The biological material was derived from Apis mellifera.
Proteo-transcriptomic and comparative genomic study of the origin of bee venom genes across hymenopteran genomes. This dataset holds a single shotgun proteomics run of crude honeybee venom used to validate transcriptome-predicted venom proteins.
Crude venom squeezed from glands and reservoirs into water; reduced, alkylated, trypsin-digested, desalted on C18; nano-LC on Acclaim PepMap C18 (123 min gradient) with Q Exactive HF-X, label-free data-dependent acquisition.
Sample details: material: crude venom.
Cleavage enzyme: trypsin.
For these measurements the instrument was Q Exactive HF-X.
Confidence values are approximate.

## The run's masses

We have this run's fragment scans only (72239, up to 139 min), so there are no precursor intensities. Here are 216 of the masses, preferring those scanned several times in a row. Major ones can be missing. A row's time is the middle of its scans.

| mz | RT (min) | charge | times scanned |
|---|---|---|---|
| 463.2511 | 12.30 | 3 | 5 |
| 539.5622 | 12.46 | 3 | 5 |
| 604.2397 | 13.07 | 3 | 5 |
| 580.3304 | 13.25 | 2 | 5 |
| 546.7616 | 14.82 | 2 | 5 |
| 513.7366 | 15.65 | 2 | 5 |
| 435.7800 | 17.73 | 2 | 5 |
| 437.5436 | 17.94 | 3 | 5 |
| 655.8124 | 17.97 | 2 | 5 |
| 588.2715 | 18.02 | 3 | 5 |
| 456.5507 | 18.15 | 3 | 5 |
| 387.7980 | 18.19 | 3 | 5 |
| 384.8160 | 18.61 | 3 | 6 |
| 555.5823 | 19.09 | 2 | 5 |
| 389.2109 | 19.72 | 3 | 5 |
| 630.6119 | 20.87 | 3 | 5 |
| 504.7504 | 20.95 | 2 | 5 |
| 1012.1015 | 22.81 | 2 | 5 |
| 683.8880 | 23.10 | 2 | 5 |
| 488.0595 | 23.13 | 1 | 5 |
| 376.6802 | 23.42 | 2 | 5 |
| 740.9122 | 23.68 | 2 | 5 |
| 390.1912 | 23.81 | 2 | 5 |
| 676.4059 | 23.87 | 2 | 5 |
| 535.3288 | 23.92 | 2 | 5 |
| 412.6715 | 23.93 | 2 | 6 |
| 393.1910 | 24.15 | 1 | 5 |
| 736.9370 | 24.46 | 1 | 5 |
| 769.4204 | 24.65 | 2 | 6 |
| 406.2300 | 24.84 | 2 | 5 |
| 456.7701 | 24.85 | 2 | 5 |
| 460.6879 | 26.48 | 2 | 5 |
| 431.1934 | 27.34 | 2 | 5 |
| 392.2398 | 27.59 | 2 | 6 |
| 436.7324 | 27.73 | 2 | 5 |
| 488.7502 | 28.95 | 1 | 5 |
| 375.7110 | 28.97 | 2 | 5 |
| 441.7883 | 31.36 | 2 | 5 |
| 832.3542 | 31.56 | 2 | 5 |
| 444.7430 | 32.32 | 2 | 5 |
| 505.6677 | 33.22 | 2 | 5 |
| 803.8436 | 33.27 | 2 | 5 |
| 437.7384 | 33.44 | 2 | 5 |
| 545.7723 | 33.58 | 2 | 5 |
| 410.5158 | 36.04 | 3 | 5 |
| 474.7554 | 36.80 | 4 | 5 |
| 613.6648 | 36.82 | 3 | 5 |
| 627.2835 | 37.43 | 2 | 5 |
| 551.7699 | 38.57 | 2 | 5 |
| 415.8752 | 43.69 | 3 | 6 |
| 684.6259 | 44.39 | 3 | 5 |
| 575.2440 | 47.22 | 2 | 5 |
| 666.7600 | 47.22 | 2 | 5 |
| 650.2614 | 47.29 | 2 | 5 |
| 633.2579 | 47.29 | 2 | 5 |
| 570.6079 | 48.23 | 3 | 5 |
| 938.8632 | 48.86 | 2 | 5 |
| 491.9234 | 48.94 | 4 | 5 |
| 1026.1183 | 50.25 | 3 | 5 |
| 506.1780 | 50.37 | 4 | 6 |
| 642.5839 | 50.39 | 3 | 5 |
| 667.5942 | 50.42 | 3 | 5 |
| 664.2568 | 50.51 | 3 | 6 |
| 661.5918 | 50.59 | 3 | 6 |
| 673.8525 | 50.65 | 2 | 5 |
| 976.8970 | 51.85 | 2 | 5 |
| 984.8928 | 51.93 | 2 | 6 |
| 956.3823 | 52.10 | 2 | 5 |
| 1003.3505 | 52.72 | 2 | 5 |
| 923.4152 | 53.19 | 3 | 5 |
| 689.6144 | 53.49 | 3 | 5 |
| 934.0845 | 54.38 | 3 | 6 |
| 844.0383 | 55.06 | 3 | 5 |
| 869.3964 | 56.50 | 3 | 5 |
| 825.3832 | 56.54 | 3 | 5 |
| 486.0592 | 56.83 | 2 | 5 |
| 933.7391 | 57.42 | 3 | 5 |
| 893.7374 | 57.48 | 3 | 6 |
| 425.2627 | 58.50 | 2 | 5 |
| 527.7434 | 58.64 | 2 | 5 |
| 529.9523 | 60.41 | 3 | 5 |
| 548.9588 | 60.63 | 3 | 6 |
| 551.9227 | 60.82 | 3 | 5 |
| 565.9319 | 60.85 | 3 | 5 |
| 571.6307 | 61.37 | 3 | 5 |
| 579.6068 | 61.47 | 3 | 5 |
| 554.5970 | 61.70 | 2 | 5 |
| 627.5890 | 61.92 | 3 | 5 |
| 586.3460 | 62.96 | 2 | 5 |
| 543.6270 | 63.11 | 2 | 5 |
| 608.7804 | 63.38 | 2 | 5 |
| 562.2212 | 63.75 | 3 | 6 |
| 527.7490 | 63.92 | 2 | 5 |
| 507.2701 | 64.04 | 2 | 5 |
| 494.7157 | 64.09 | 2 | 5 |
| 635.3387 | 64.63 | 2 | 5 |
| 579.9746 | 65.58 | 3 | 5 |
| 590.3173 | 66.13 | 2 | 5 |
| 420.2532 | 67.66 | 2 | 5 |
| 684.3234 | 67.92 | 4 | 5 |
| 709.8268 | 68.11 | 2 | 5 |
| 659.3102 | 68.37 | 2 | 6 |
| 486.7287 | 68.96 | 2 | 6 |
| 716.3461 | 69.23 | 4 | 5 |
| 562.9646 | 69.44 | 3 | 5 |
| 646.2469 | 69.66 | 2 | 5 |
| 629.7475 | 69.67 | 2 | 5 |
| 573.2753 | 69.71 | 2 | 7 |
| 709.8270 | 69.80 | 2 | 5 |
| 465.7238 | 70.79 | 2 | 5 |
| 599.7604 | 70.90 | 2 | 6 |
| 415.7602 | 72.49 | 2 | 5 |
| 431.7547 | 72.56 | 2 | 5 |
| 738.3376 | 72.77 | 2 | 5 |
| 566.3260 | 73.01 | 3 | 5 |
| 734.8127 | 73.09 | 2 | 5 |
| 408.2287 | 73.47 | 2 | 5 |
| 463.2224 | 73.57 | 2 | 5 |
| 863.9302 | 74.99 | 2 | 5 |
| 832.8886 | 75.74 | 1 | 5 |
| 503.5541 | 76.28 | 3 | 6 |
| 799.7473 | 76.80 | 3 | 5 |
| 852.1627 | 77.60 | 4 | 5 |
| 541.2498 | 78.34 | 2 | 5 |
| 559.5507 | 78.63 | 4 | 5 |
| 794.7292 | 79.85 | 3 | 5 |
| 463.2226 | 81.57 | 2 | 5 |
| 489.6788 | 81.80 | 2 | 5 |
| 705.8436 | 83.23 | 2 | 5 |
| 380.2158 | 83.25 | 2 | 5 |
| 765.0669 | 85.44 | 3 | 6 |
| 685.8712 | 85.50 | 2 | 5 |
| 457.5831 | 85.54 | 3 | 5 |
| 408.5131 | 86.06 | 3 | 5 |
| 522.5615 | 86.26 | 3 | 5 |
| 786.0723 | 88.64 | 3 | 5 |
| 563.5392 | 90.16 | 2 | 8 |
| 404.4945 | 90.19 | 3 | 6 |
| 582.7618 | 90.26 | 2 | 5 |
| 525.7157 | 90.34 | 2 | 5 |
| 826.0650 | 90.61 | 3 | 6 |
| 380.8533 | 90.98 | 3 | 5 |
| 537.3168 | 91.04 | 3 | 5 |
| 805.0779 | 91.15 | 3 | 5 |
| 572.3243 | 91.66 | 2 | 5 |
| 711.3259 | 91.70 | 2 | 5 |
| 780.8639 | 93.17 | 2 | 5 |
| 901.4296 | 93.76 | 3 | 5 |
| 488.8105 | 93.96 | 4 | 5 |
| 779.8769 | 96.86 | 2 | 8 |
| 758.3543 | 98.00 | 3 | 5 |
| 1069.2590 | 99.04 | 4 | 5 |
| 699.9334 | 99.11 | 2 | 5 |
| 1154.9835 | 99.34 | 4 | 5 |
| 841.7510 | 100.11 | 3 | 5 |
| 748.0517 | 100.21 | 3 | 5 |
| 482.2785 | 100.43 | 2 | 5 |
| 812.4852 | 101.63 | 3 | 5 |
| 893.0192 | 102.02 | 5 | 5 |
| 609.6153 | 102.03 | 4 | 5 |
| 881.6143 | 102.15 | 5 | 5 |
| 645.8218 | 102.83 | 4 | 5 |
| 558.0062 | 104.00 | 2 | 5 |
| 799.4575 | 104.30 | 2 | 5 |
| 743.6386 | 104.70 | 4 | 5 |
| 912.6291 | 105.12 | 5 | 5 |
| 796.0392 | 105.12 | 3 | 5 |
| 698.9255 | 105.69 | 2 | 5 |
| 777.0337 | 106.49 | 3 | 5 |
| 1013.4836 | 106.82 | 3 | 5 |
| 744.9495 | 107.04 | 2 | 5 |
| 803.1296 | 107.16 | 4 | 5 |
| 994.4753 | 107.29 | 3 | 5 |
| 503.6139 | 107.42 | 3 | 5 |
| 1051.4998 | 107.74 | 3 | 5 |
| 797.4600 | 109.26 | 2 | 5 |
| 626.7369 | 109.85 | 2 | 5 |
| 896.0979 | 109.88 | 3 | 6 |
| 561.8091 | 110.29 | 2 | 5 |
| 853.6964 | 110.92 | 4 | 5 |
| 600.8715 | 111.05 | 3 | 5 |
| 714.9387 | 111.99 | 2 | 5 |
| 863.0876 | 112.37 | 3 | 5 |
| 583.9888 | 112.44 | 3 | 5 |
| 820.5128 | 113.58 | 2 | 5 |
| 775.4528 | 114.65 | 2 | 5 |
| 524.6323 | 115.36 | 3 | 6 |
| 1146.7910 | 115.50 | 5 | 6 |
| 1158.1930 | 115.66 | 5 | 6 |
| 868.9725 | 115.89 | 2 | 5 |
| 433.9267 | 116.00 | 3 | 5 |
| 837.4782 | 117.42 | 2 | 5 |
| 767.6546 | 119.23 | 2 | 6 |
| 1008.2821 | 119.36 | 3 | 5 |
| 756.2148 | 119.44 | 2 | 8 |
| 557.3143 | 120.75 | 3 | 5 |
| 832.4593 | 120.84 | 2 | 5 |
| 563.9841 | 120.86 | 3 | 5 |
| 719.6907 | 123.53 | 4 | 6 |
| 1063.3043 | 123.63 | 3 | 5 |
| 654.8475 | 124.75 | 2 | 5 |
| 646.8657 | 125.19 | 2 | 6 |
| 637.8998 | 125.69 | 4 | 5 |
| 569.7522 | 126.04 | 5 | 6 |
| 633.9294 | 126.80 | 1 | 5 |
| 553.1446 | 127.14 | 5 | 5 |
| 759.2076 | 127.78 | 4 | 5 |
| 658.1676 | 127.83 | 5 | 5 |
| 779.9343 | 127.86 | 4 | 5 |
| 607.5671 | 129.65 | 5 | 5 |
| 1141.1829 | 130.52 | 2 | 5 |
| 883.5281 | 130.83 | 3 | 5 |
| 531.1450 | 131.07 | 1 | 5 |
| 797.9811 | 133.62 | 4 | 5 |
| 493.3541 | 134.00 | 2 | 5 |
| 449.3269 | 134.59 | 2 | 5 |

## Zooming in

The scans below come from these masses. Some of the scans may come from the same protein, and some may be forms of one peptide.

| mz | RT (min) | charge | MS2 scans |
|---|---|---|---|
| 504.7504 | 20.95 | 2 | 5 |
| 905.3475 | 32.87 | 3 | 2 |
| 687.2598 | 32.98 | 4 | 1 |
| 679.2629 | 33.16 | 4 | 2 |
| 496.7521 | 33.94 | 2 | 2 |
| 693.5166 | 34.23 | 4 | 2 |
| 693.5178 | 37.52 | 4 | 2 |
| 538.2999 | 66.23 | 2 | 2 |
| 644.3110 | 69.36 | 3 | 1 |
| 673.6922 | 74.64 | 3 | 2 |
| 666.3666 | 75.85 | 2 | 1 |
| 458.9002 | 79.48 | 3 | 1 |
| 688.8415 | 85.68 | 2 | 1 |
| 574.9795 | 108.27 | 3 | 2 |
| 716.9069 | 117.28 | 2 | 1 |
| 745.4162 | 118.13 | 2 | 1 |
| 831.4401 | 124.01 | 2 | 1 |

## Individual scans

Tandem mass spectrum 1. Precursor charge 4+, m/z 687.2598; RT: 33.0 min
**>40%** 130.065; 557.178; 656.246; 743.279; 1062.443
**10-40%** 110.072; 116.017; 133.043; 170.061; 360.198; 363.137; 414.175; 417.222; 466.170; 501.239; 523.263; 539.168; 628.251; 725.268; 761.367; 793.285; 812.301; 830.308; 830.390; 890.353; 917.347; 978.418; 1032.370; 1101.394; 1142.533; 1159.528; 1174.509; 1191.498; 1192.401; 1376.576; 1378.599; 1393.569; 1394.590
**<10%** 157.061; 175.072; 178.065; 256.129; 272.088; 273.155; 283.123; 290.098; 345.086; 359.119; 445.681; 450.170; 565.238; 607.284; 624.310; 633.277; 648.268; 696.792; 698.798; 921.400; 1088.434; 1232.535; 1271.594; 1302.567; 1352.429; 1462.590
Peptide matches:
* HGDSC(cam)VSSSDC(cam)C(cam)PGTW(diox)C(cam)HTYANR: 0.70
Annotation:
- 360.198: y3
- 523.263: y4
- 624.310: y5
- 761.367: y6
- 921.400: y7
- 414.175: y9^3+
- 1394.590: y11
- 557.178: b5
- 656.246: b6
- 743.279: b7
- 830.308: b8
- 917.347: b9
- 1032.370: b10
- 1192.401: b11
- 1352.429: b12
- 607.284: y5-NH3
- 1376.576: y11-H2O
- 539.168: b5-H2O
- 725.268: b7-H2O
- 363.137: b7-H2O^2+
- 812.301: b8-H2O
- 450.170: b9-H2O^2+
- 628.251: a6
- 157.061: internal SS-H2O
- 175.072: internal SS
- 256.129: internal PGT
- 272.088: internal SSD-H2O
- 290.098: internal SSD
- 110.072: immonium H
- 133.043: immonium C(cam)

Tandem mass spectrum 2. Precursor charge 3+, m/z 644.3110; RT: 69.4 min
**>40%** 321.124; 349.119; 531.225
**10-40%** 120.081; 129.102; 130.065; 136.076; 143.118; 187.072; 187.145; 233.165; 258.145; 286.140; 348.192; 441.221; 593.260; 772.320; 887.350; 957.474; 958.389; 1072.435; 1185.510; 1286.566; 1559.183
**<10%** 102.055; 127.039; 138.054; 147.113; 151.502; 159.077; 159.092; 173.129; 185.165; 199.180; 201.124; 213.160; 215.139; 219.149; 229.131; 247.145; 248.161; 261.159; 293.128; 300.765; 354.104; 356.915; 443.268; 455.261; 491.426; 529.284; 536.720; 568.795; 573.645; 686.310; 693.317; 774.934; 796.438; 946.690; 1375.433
Peptide matches:
* GEVLFVTINADESDHER: 0.99
Annotation:
- 441.221: y3
- 772.320: y6
- 887.350: y7
- 958.389: y8
- 1072.435: y9
- 536.720: y9^2+
- 1185.510: y10
- 593.260: y10^2+
- 1286.566: y11
- 693.317: y12^2+
- 187.072: b2
- 286.140: b3
- 159.077: a2
- 258.145: a3
- 348.192: internal FVT
- 102.055: immonium E
- 120.081: immonium F

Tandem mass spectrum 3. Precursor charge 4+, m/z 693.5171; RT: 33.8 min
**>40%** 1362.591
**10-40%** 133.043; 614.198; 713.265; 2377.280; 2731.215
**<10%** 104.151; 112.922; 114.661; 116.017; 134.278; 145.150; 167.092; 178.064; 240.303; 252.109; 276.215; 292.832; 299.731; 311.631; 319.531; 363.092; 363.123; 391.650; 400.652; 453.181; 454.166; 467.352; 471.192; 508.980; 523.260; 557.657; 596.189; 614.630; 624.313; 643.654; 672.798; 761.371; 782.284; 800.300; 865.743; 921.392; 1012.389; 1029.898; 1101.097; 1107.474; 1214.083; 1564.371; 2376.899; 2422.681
Peptide matches:
* (cam)-HGDSC(cam)VSSSDC(cam)C(cam)PGTWC(cam)HTYANR: 0.40
* H(cam)GDSC(cam)VSSSDC(cam)C(cam)PGTWC(cam)HTYANR: 0.30
Annotation under the best match:
- 523.260: y4
- 624.313: y5
- 761.371: y6
- 921.392: y7
- 1107.474: y8
- 1362.591: y11
- 1029.898: y17^2+
- 252.109: b2
- 454.166: b4
- 614.198: b5
- 713.265: b6
- 800.300: b7
- 400.652: b7^2+
- 672.798: y11-H2O^2+
- 596.189: b5-H2O
- 782.284: b7-H2O
- 391.650: b7-H2O^2+
- 167.092: a1
- 133.043: immonium C(cam)

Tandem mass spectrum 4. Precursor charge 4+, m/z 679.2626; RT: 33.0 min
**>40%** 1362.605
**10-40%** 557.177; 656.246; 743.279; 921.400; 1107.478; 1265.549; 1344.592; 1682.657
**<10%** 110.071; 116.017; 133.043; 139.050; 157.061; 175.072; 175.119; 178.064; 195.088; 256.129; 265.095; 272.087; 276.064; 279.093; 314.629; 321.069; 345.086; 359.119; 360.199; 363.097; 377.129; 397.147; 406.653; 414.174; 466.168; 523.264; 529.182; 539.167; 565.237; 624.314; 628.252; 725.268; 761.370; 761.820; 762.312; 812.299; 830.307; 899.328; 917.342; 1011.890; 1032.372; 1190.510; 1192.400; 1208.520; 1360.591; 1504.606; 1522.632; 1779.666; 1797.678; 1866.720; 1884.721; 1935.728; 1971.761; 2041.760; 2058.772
Peptide matches:
* HGDSC(cam)VSSSDC(cam)C(cam)PGTWC(cam)HTYANR: 0.99
Annotation:
- 175.119: y1
- 360.199: y3
- 523.264: y4
- 624.314: y5
- 761.370: y6
- 921.400: y7
- 1107.478: y8
- 1208.520: y9
- 1265.549: y10
- 1362.605: y11
- 1522.632: y12
- 761.820: y12^2+
- 1682.657: y13
- 1797.678: y14
- 1884.721: y15
- 1971.761: y16
- 2058.772: y17
- 195.088: b2
- 397.147: b4
- 557.177: b5
- 279.093: b5^2+
- 656.246: b6
- 743.279: b7
- 830.307: b8
- 917.342: b9
- 1032.372: b10
- 1192.400: b11
- 1190.510: y9-H2O
- 1344.592: y11-H2O
- 1779.666: y14-H2O
- 1866.720: y15-H2O
- 2041.760: y17-NH3
- 539.167: b5-H2O
- 725.268: b7-H2O
- 812.299: b8-H2O
- 406.653: b8-H2O^2+
- 899.328: b9-H2O
- 529.182: a5
- 628.252: a6
- 157.061: internal SS-H2O
- 175.072: internal SS
- 256.129: internal PGT
- 276.064: internal DC(cam)
- 321.069: internal C(cam)C(cam)
- 345.086: internal DSC(cam)-H2O
- 363.097: internal DSC(cam)
- 377.129: internal SSSD
- 110.071: immonium H
- 133.043: immonium C(cam)

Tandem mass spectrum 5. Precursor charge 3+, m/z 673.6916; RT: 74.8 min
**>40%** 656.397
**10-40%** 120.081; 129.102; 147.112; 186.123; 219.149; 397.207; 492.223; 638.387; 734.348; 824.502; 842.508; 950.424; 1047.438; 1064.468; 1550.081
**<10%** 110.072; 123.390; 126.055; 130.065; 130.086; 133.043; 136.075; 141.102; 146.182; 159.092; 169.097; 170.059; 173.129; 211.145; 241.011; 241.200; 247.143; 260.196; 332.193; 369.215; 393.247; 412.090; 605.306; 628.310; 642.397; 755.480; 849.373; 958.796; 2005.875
Peptide matches:
* FVK(cam)PLISINTDEIC(cam)GQK: 0.65
* (cam)-FVKPLISINTDEIC(cam)GQK: 0.05
Annotation under the best match:
- 147.112: y1
- 332.193: y3
- 492.223: y4
- 605.306: y5
- 734.348: y6
- 849.373: y7
- 950.424: y8
- 1064.468: y9
- 247.143: b2
- 642.397: b5
- 755.480: b6
- 842.508: b7
- 129.102: y1-H2O
- 130.086: y1-NH3
- 1047.438: y9-NH3
- 824.502: b7-H2O
- 219.149: a2
- 211.145: internal PL
- 638.387: internal PLISIN
- 120.081: immonium F
- 133.043: immonium C(cam)

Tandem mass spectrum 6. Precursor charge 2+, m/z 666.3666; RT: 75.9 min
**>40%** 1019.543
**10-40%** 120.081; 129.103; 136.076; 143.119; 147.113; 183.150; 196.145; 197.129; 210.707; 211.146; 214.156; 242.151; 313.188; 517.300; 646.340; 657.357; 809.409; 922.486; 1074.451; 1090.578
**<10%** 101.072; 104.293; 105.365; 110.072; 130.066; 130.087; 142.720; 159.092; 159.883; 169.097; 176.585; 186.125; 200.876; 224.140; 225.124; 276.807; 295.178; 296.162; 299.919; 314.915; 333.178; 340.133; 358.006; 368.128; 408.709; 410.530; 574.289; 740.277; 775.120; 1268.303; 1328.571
Peptide matches:
* QLAPIYEALGEK: 0.99
Annotation:
- 147.113: y1
- 333.178: y3
- 517.300: y5
- 646.340: y6
- 809.409: y7
- 922.486: y8
- 1019.543: y9
- 1090.578: y10
- 242.151: b2
- 313.188: b3
- 129.103: y1-H2O
- 130.087: y1-NH3
- 224.140: b2-H2O
- 225.124: b2-NH3
- 295.178: b3-H2O
- 296.162: b3-NH3
- 101.072: a1
- 214.156: a2
- 657.357: prec-H2O^2+
- 169.097: internal AP
- 183.150: internal PI-CO
- 211.146: internal PI
- 574.289: internal PIYEA
- 136.076: immonium Y

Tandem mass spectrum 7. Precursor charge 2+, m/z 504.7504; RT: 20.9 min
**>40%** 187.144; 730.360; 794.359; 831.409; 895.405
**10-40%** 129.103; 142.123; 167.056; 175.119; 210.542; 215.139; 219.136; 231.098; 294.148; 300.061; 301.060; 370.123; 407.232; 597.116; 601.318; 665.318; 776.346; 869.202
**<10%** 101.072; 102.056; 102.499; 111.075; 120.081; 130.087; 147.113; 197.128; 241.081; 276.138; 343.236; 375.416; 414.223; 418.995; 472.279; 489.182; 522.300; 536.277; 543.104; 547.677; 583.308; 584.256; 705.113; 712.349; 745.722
Peptide matches:
* ITEEELM(ox)K: 0.99
Annotation:
- 147.113: y1
- 294.148: y2
- 407.232: y3
- 536.277: y4
- 665.318: y5
- 794.359: y6
- 895.405: y7
- 215.139: b2
- 129.103: y1-H2O
- 130.087: y1-NH3
- 276.138: y2-H2O
- 343.236: y3-CH4SO
- 472.279: y4-CH4SO
- 601.318: y5-CH4SO
- 730.360: y6-CH4SO
- 776.346: y6-H2O
- 831.409: y7-CH4SO
- 197.128: b2-H2O
- 584.256: b5-H2O
- 187.144: a2
- 231.098: internal TE
- 489.182: internal TEEE
- 102.056: immonium E

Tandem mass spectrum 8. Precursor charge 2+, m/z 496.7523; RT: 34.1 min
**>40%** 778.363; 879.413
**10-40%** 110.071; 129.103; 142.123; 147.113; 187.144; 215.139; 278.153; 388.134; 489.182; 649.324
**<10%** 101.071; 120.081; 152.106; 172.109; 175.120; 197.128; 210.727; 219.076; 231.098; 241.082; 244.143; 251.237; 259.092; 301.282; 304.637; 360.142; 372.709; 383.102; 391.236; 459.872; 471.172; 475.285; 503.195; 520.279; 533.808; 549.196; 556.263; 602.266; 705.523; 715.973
Relative to scan 7, the neutral mass is about 16.00 Da lighter. The peaks in common include that scan's b2 and y1. Moved by the same mass: scan 7's y2 to 278.153, y3 to 391.236, y4 to 520.279, y5 to 649.324, y6 to 778.363.
Peptide matches:
* ITEEELMK: 0.99
Annotation:
- 147.113: y1
- 278.153: y2
- 391.236: y3
- 520.279: y4
- 649.324: y5
- 778.363: y6
- 879.413: y7
- 215.139: b2
- 602.266: b5
- 129.103: y1-H2O
- 197.128: b2-H2O
- 187.144: a2
- 231.098: internal TE
- 241.082: internal EE-H2O
- 259.092: internal EE
- 360.142: internal TEE
- 388.134: internal EEE
- 489.182: internal TEEE

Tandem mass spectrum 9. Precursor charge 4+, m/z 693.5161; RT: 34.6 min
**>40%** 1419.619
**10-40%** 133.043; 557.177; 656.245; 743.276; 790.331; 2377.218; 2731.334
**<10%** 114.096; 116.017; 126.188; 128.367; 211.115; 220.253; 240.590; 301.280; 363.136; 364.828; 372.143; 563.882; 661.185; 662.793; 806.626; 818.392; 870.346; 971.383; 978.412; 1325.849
Peptide matches:
* HGDSC(cam)VSSSDC(cam)C(cam)PGTWC(cam)H(cam)TYANR: 0.35
Annotation:
- 818.392: y6
- 978.412: y7
- 1419.619: y11
- 790.331: y12^2+
- 870.346: y13^2+
- 971.383: y15^2+
- 557.177: b5
- 656.245: b6
- 743.276: b7
- 372.143: b7^2+
- 363.136: b7-H2O^2+
- 133.043: immonium C(cam)

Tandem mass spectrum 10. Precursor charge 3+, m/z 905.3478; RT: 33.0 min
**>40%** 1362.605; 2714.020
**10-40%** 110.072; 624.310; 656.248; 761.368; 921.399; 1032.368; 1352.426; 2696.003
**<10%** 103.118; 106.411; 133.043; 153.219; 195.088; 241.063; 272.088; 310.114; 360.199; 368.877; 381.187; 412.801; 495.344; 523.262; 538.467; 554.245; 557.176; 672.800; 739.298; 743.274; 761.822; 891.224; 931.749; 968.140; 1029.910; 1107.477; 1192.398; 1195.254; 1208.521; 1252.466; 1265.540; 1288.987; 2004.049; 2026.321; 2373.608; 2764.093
Same neutral mass as scan 4, in a different charge state and at about the same time. Recurring here: scan 4's y5, y6, y7, y8, y9, y10, y11 and y12^2+.
Peptide matches:
* HGDSC(cam)VSSSDC(cam)C(cam)PGTWC(cam)HTYANR: 0.99
Annotation:
- 360.199: y3
- 523.262: y4
- 624.310: y5
- 761.368: y6
- 381.187: y6^2+
- 921.399: y7
- 1107.477: y8
- 554.245: y8^2+
- 1208.521: y9
- 1265.540: y10
- 1362.605: y11
- 761.822: y12^2+
- 1288.987: y22^2+
- 195.088: b2
- 310.114: b3
- 557.176: b5
- 656.248: b6
- 743.274: b7
- 1032.368: b10
- 1192.398: b11
- 1352.426: b12
- 672.800: y11-H2O^2+
- 2714.020: prec
- 739.298: internal PGTWC(cam)H
- 110.072: immonium H
- 133.043: immonium C(cam)

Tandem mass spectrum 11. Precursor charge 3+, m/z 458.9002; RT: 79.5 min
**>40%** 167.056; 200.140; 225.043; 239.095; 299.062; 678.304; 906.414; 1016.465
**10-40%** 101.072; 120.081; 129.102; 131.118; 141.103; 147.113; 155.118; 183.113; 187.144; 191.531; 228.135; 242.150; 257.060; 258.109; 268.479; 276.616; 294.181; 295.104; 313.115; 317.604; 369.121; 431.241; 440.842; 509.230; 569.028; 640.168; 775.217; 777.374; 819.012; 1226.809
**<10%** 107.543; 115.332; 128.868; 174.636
Peptide matches:
* NLLQEVC(cam)SHFK: 0.98
Annotation:
- 147.113: y1
- 294.181: y2
- 431.241: y3
- 678.304: y5
- 777.374: y6
- 906.414: y7
- 228.135: b2
- 129.102: y1-H2O
- 1016.465: y8-H2O
- 509.230: y8-NH3^2+
- 200.140: a2
- 242.150: internal LQ
- 258.109: internal QE
- 101.072: immonium Q
- 120.081: immonium F

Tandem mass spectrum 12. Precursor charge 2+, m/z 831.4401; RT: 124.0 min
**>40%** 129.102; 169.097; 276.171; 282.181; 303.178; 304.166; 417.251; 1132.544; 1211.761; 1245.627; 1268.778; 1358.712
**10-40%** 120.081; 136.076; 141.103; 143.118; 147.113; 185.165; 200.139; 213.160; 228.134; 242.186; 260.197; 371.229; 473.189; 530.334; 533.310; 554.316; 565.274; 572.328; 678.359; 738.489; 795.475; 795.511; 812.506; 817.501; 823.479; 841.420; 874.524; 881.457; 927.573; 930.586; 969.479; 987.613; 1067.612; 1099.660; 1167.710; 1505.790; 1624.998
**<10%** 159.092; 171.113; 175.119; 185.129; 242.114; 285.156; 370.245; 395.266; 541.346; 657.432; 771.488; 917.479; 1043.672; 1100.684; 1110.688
Peptide matches:
* (cam)-VFLLYQYLFDQR: 0.85
Annotation:
- 175.119: y1
- 303.178: y2
- 565.274: y4
- 678.359: y5
- 841.420: y6
- 969.479: y7
- 1132.544: y8
- 1245.627: y9
- 1358.712: y10
- 1505.790: y11
- 304.166: b2
- 417.251: b3
- 530.334: b4
- 129.102: a1
- 276.171: a2
- 120.081: immonium F
- 136.076: immonium Y

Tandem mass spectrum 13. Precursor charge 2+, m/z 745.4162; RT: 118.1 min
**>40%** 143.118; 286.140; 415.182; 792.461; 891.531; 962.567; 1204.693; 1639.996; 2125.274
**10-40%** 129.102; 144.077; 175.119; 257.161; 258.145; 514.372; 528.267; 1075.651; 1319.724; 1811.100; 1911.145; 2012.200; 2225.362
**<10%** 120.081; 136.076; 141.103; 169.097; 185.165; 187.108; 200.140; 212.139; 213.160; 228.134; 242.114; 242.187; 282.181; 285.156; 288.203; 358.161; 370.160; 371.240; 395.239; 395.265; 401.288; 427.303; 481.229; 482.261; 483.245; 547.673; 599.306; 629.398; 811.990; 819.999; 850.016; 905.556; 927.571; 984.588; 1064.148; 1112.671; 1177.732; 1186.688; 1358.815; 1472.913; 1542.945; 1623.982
Peptide matches:
* (cam)-LDELAVYDILIR: 0.85
Annotation:
- 175.119: y1
- 288.203: y2
- 401.288: y3
- 514.372: y4
- 629.398: y5
- 792.461: y6
- 891.531: y7
- 962.567: y8
- 1075.651: y9
- 1204.693: y10
- 1319.724: y11
- 286.140: b2
- 415.182: b3
- 528.267: b4
- 599.306: b5
- 1186.688: y10-H2O
- 143.118: a1
- 258.145: a2
- 358.161: internal DEL
- 136.076: immonium Y

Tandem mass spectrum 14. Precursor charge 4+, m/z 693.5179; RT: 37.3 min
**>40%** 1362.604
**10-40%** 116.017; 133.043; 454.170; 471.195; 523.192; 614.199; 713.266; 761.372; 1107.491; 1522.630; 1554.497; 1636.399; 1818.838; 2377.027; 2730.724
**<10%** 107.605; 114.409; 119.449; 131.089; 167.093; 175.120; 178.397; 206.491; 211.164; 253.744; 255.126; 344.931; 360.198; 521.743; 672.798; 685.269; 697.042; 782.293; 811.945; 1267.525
Peptide matches:
* (cam)-HGDSC(cam)VSSSDC(cam)C(cam)PGTWC(cam)HTYANR: 0.25
* H(cam)GDSC(cam)VSSSDC(cam)C(cam)PGTWC(cam)HTYANR: 0.10
* HGD(cam)SC(cam)VSSSDC(cam)C(cam)PGTWC(cam)HTYANR: 0.05
Annotation under the best match:
- 175.120: y1
- 360.198: y3
- 761.372: y6
- 1107.491: y8
- 1362.604: y11
- 1522.630: y12
- 454.170: b4
- 614.199: b5
- 713.266: b6
- 672.798: y11-H2O^2+
- 782.293: b7-H2O
- 167.093: a1
- 685.269: a6
- 133.043: immonium C(cam)

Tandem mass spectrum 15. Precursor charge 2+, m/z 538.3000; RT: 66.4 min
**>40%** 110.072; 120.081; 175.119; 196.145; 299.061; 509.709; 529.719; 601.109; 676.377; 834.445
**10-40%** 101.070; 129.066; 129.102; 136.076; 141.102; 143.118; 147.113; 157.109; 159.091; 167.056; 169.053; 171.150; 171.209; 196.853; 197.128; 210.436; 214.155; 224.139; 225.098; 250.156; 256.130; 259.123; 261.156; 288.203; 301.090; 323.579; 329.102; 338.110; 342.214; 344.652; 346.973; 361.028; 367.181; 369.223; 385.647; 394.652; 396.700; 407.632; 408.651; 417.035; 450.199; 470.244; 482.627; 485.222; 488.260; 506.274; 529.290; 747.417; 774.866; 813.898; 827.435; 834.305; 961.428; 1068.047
Peptide matches:
* QISAGIW(diox)IR: 0.90
Annotation:
- 175.119: y1
- 288.203: y2
- 506.274: y3
- 676.377: y5
- 747.417: y6
- 834.445: y7
- 157.109: y1-H2O
- 488.260: y3-H2O
- 224.139: b2-H2O
- 101.070: a1
- 214.155: a2
- 529.290: prec-H2O^2+
- 159.091: immonium W

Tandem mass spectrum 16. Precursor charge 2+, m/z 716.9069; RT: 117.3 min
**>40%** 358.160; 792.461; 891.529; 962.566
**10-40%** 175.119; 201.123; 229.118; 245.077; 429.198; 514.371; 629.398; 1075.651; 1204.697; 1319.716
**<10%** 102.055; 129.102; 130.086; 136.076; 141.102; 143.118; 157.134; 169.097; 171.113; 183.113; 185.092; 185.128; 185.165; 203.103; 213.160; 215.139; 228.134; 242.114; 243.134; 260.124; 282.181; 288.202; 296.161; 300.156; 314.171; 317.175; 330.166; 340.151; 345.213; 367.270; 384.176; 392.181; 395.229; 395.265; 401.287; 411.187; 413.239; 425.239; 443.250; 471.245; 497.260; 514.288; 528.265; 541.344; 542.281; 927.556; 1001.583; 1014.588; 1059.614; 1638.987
Compared with scan 13, the neutral mass is about 57.02 Da lighter. Shared peaks include that scan's y4, y5, y6, y7, y8, y9, y10 and y11. Moved by the same mass: scan 13's b2 to 229.118, b3 to 358.160, b4 to 471.245, b5 to 542.281.
Peptide matches:
* LDELAVYDILIR: 0.99
Annotation:
- 175.119: y1
- 288.202: y2
- 401.287: y3
- 514.371: y4
- 629.398: y5
- 792.461: y6
- 891.529: y7
- 962.566: y8
- 1075.651: y9
- 1204.697: y10
- 1319.716: y11
- 229.118: b2
- 358.160: b3
- 471.245: b4
- 542.281: b5
- 340.151: b3-H2O
- 201.123: a2
- 330.166: a3
- 443.250: a4
- 514.288: a5
- 143.118: internal AV-CO
- 157.134: internal LA-CO
- 171.113: internal AV
- 185.128: internal LA
- 215.139: internal EL-CO
- 243.134: internal EL
- 245.077: internal DE
- 296.161: internal ELA-H2O
- 314.171: internal ELA
- 392.181: internal YDI
- 413.239: internal ELAV
- 429.198: internal DELA
- 102.055: immonium E
- 136.076: immonium Y

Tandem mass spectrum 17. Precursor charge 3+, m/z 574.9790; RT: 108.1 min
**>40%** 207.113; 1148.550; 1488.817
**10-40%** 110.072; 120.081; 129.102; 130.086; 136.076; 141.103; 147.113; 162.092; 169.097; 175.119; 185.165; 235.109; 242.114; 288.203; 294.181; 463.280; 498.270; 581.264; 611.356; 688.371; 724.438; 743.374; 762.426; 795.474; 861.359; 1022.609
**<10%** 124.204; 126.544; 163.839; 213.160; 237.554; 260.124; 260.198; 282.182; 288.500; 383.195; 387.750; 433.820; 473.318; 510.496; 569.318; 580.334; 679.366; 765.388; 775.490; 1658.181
Peptide matches:
* SFIESHNIAIIGFFK: 0.99
Annotation:
- 147.113: y1
- 294.181: y2
- 498.270: y4
- 611.356: y5
- 724.438: y6
- 795.474: y7
- 1022.609: y9
- 580.334: y10^2+
- 688.371: y12^2+
- 1488.817: y13
- 235.109: b2
- 129.102: y1-H2O
- 130.086: y1-NH3
- 679.366: y12-H2O^2+
- 207.113: a2
- 110.072: immonium H
- 120.081: immonium F

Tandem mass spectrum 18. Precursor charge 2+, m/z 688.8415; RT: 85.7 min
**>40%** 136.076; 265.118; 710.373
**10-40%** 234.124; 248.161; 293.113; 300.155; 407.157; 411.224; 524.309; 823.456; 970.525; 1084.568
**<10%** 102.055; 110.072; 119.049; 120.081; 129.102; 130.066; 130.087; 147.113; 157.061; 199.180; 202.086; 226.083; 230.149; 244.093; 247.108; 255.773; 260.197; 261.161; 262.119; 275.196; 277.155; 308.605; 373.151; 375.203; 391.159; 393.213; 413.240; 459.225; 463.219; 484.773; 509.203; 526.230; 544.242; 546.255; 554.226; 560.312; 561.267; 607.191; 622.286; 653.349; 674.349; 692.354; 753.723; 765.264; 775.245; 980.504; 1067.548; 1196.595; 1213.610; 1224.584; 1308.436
Peptide matches:
* YENFLGEIYTK: 0.99
Annotation:
- 147.113: y1
- 248.161: y2
- 411.224: y3
- 524.309: y4
- 653.349: y5
- 710.373: y6
- 823.456: y7
- 970.525: y8
- 1084.568: y9
- 1213.610: y10
- 293.113: b2
- 407.157: b3
- 554.226: b4
- 129.102: y1-H2O
- 130.087: y1-NH3
- 230.149: y2-H2O
- 393.213: y3-H2O
- 1067.548: y9-NH3
- 1196.595: y10-NH3
- 265.118: a2
- 526.230: a4
- 226.083: internal EN-H2O
- 234.124: internal NF-CO
- 244.093: internal EN
- 261.161: internal FL
- 262.119: internal NF
- 277.155: internal IY
- 300.155: internal LGE
- 373.151: internal ENF-H2O
- 375.203: internal NFL
- 391.159: internal ENF
- 413.240: internal LGEI
- 463.219: internal GEIY
- 102.055: immonium E
- 120.081: immonium F
- 136.076: immonium Y

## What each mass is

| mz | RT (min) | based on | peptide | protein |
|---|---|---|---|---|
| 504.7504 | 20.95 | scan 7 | ITEEELM(ox)K | Omega-conotoxin-like protein 1 (H9KQJ7) |
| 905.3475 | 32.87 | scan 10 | HGDSC(cam)VSSSDC(cam)C(cam)PGTWC(cam)HTYANR | Omega-conotoxin-like protein 1 (H9KQJ7) |
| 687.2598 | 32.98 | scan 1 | HGDSC(cam)VSSSDC(cam)C(cam)PGTW(diox)C(cam)HTYANR (uncertain) | Omega-conotoxin-like protein 1 (H9KQJ7), if the peptide is right |
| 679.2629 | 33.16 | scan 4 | HGDSC(cam)VSSSDC(cam)C(cam)PGTWC(cam)HTYANR | Omega-conotoxin-like protein 1 (H9KQJ7) |
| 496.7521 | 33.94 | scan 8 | ITEEELMK | Omega-conotoxin-like protein 1 (H9KQJ7) |
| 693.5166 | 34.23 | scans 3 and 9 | (cam)-HGDSC(cam)VSSSDC(cam)C(cam)PGTWC(cam)HTYANR (only a guess) | Omega-conotoxin-like protein 1 (H9KQJ7), if the peptide is right |
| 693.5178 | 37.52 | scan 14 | (cam)-HGDSC(cam)VSSSDC(cam)C(cam)PGTWC(cam)HTYANR (only a guess) | Omega-conotoxin-like protein 1 (H9KQJ7), if the peptide is right |
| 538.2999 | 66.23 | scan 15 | QISAGIW(diox)IR | acid phosphatase (A0A7M7H3H4) |
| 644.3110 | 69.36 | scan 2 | GEVLFVTINADESDHER | Protein disulfide-isomerase (A0A7M7SQD3) |
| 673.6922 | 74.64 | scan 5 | FVK(cam)PLISINTDEIC(cam)GQK (uncertain) | acid phosphatase (A0A7M7H3H4), if the peptide is right |
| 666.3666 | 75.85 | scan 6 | QLAPIYEALGEK | Protein disulfide-isomerase (A0A7M7SQD3) |
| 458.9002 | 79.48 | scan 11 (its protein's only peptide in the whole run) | NLLQEVC(cam)SHFK | Gamma-interferon-inducible lysosomal thiol reductase (A0A7M7M5A5) (rests on one peptide) |
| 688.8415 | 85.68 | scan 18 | YENFLGEIYTK | acid phosphatase (A0A7M7H3H4) |
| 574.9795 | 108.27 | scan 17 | SFIESHNIAIIGFFK | Protein disulfide-isomerase (A0A7M7SQD3) |
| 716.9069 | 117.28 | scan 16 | LDELAVYDILIR | acid phosphatase (A0A7M7H3H4) |
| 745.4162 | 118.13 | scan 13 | (cam)-LDELAVYDILIR | acid phosphatase (A0A7M7H3H4) |
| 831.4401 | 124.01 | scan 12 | (cam)-VFLLYQYLFDQR | acid phosphatase (A0A7M7H3H4) |

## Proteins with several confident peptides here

- Scans 2, 6 and 17: 3 peptides of Protein disulfide-isomerase (LOC551435, A0A7M7SQD3). These scans cover residues 146-160, 282-298 and 400-411 of its 495 residues.
- Scans 4, 7, 8 and 10: 2 peptides of Omega-conotoxin-like protein 1 (H9KQJ7). These scans cover residues 27-49 and 54-61 of its 74 residues. Scans 1, 3, 9 and 14 may belong here too.
- Scans 12, 13, 15, 16 and 18: 4 peptides of acid phosphatase (725215, A0A7M7H3H4). These scans cover residues 82-92, 196-207, 226-237 and 245-253 of its 361 residues. Scan 5 may belong here too.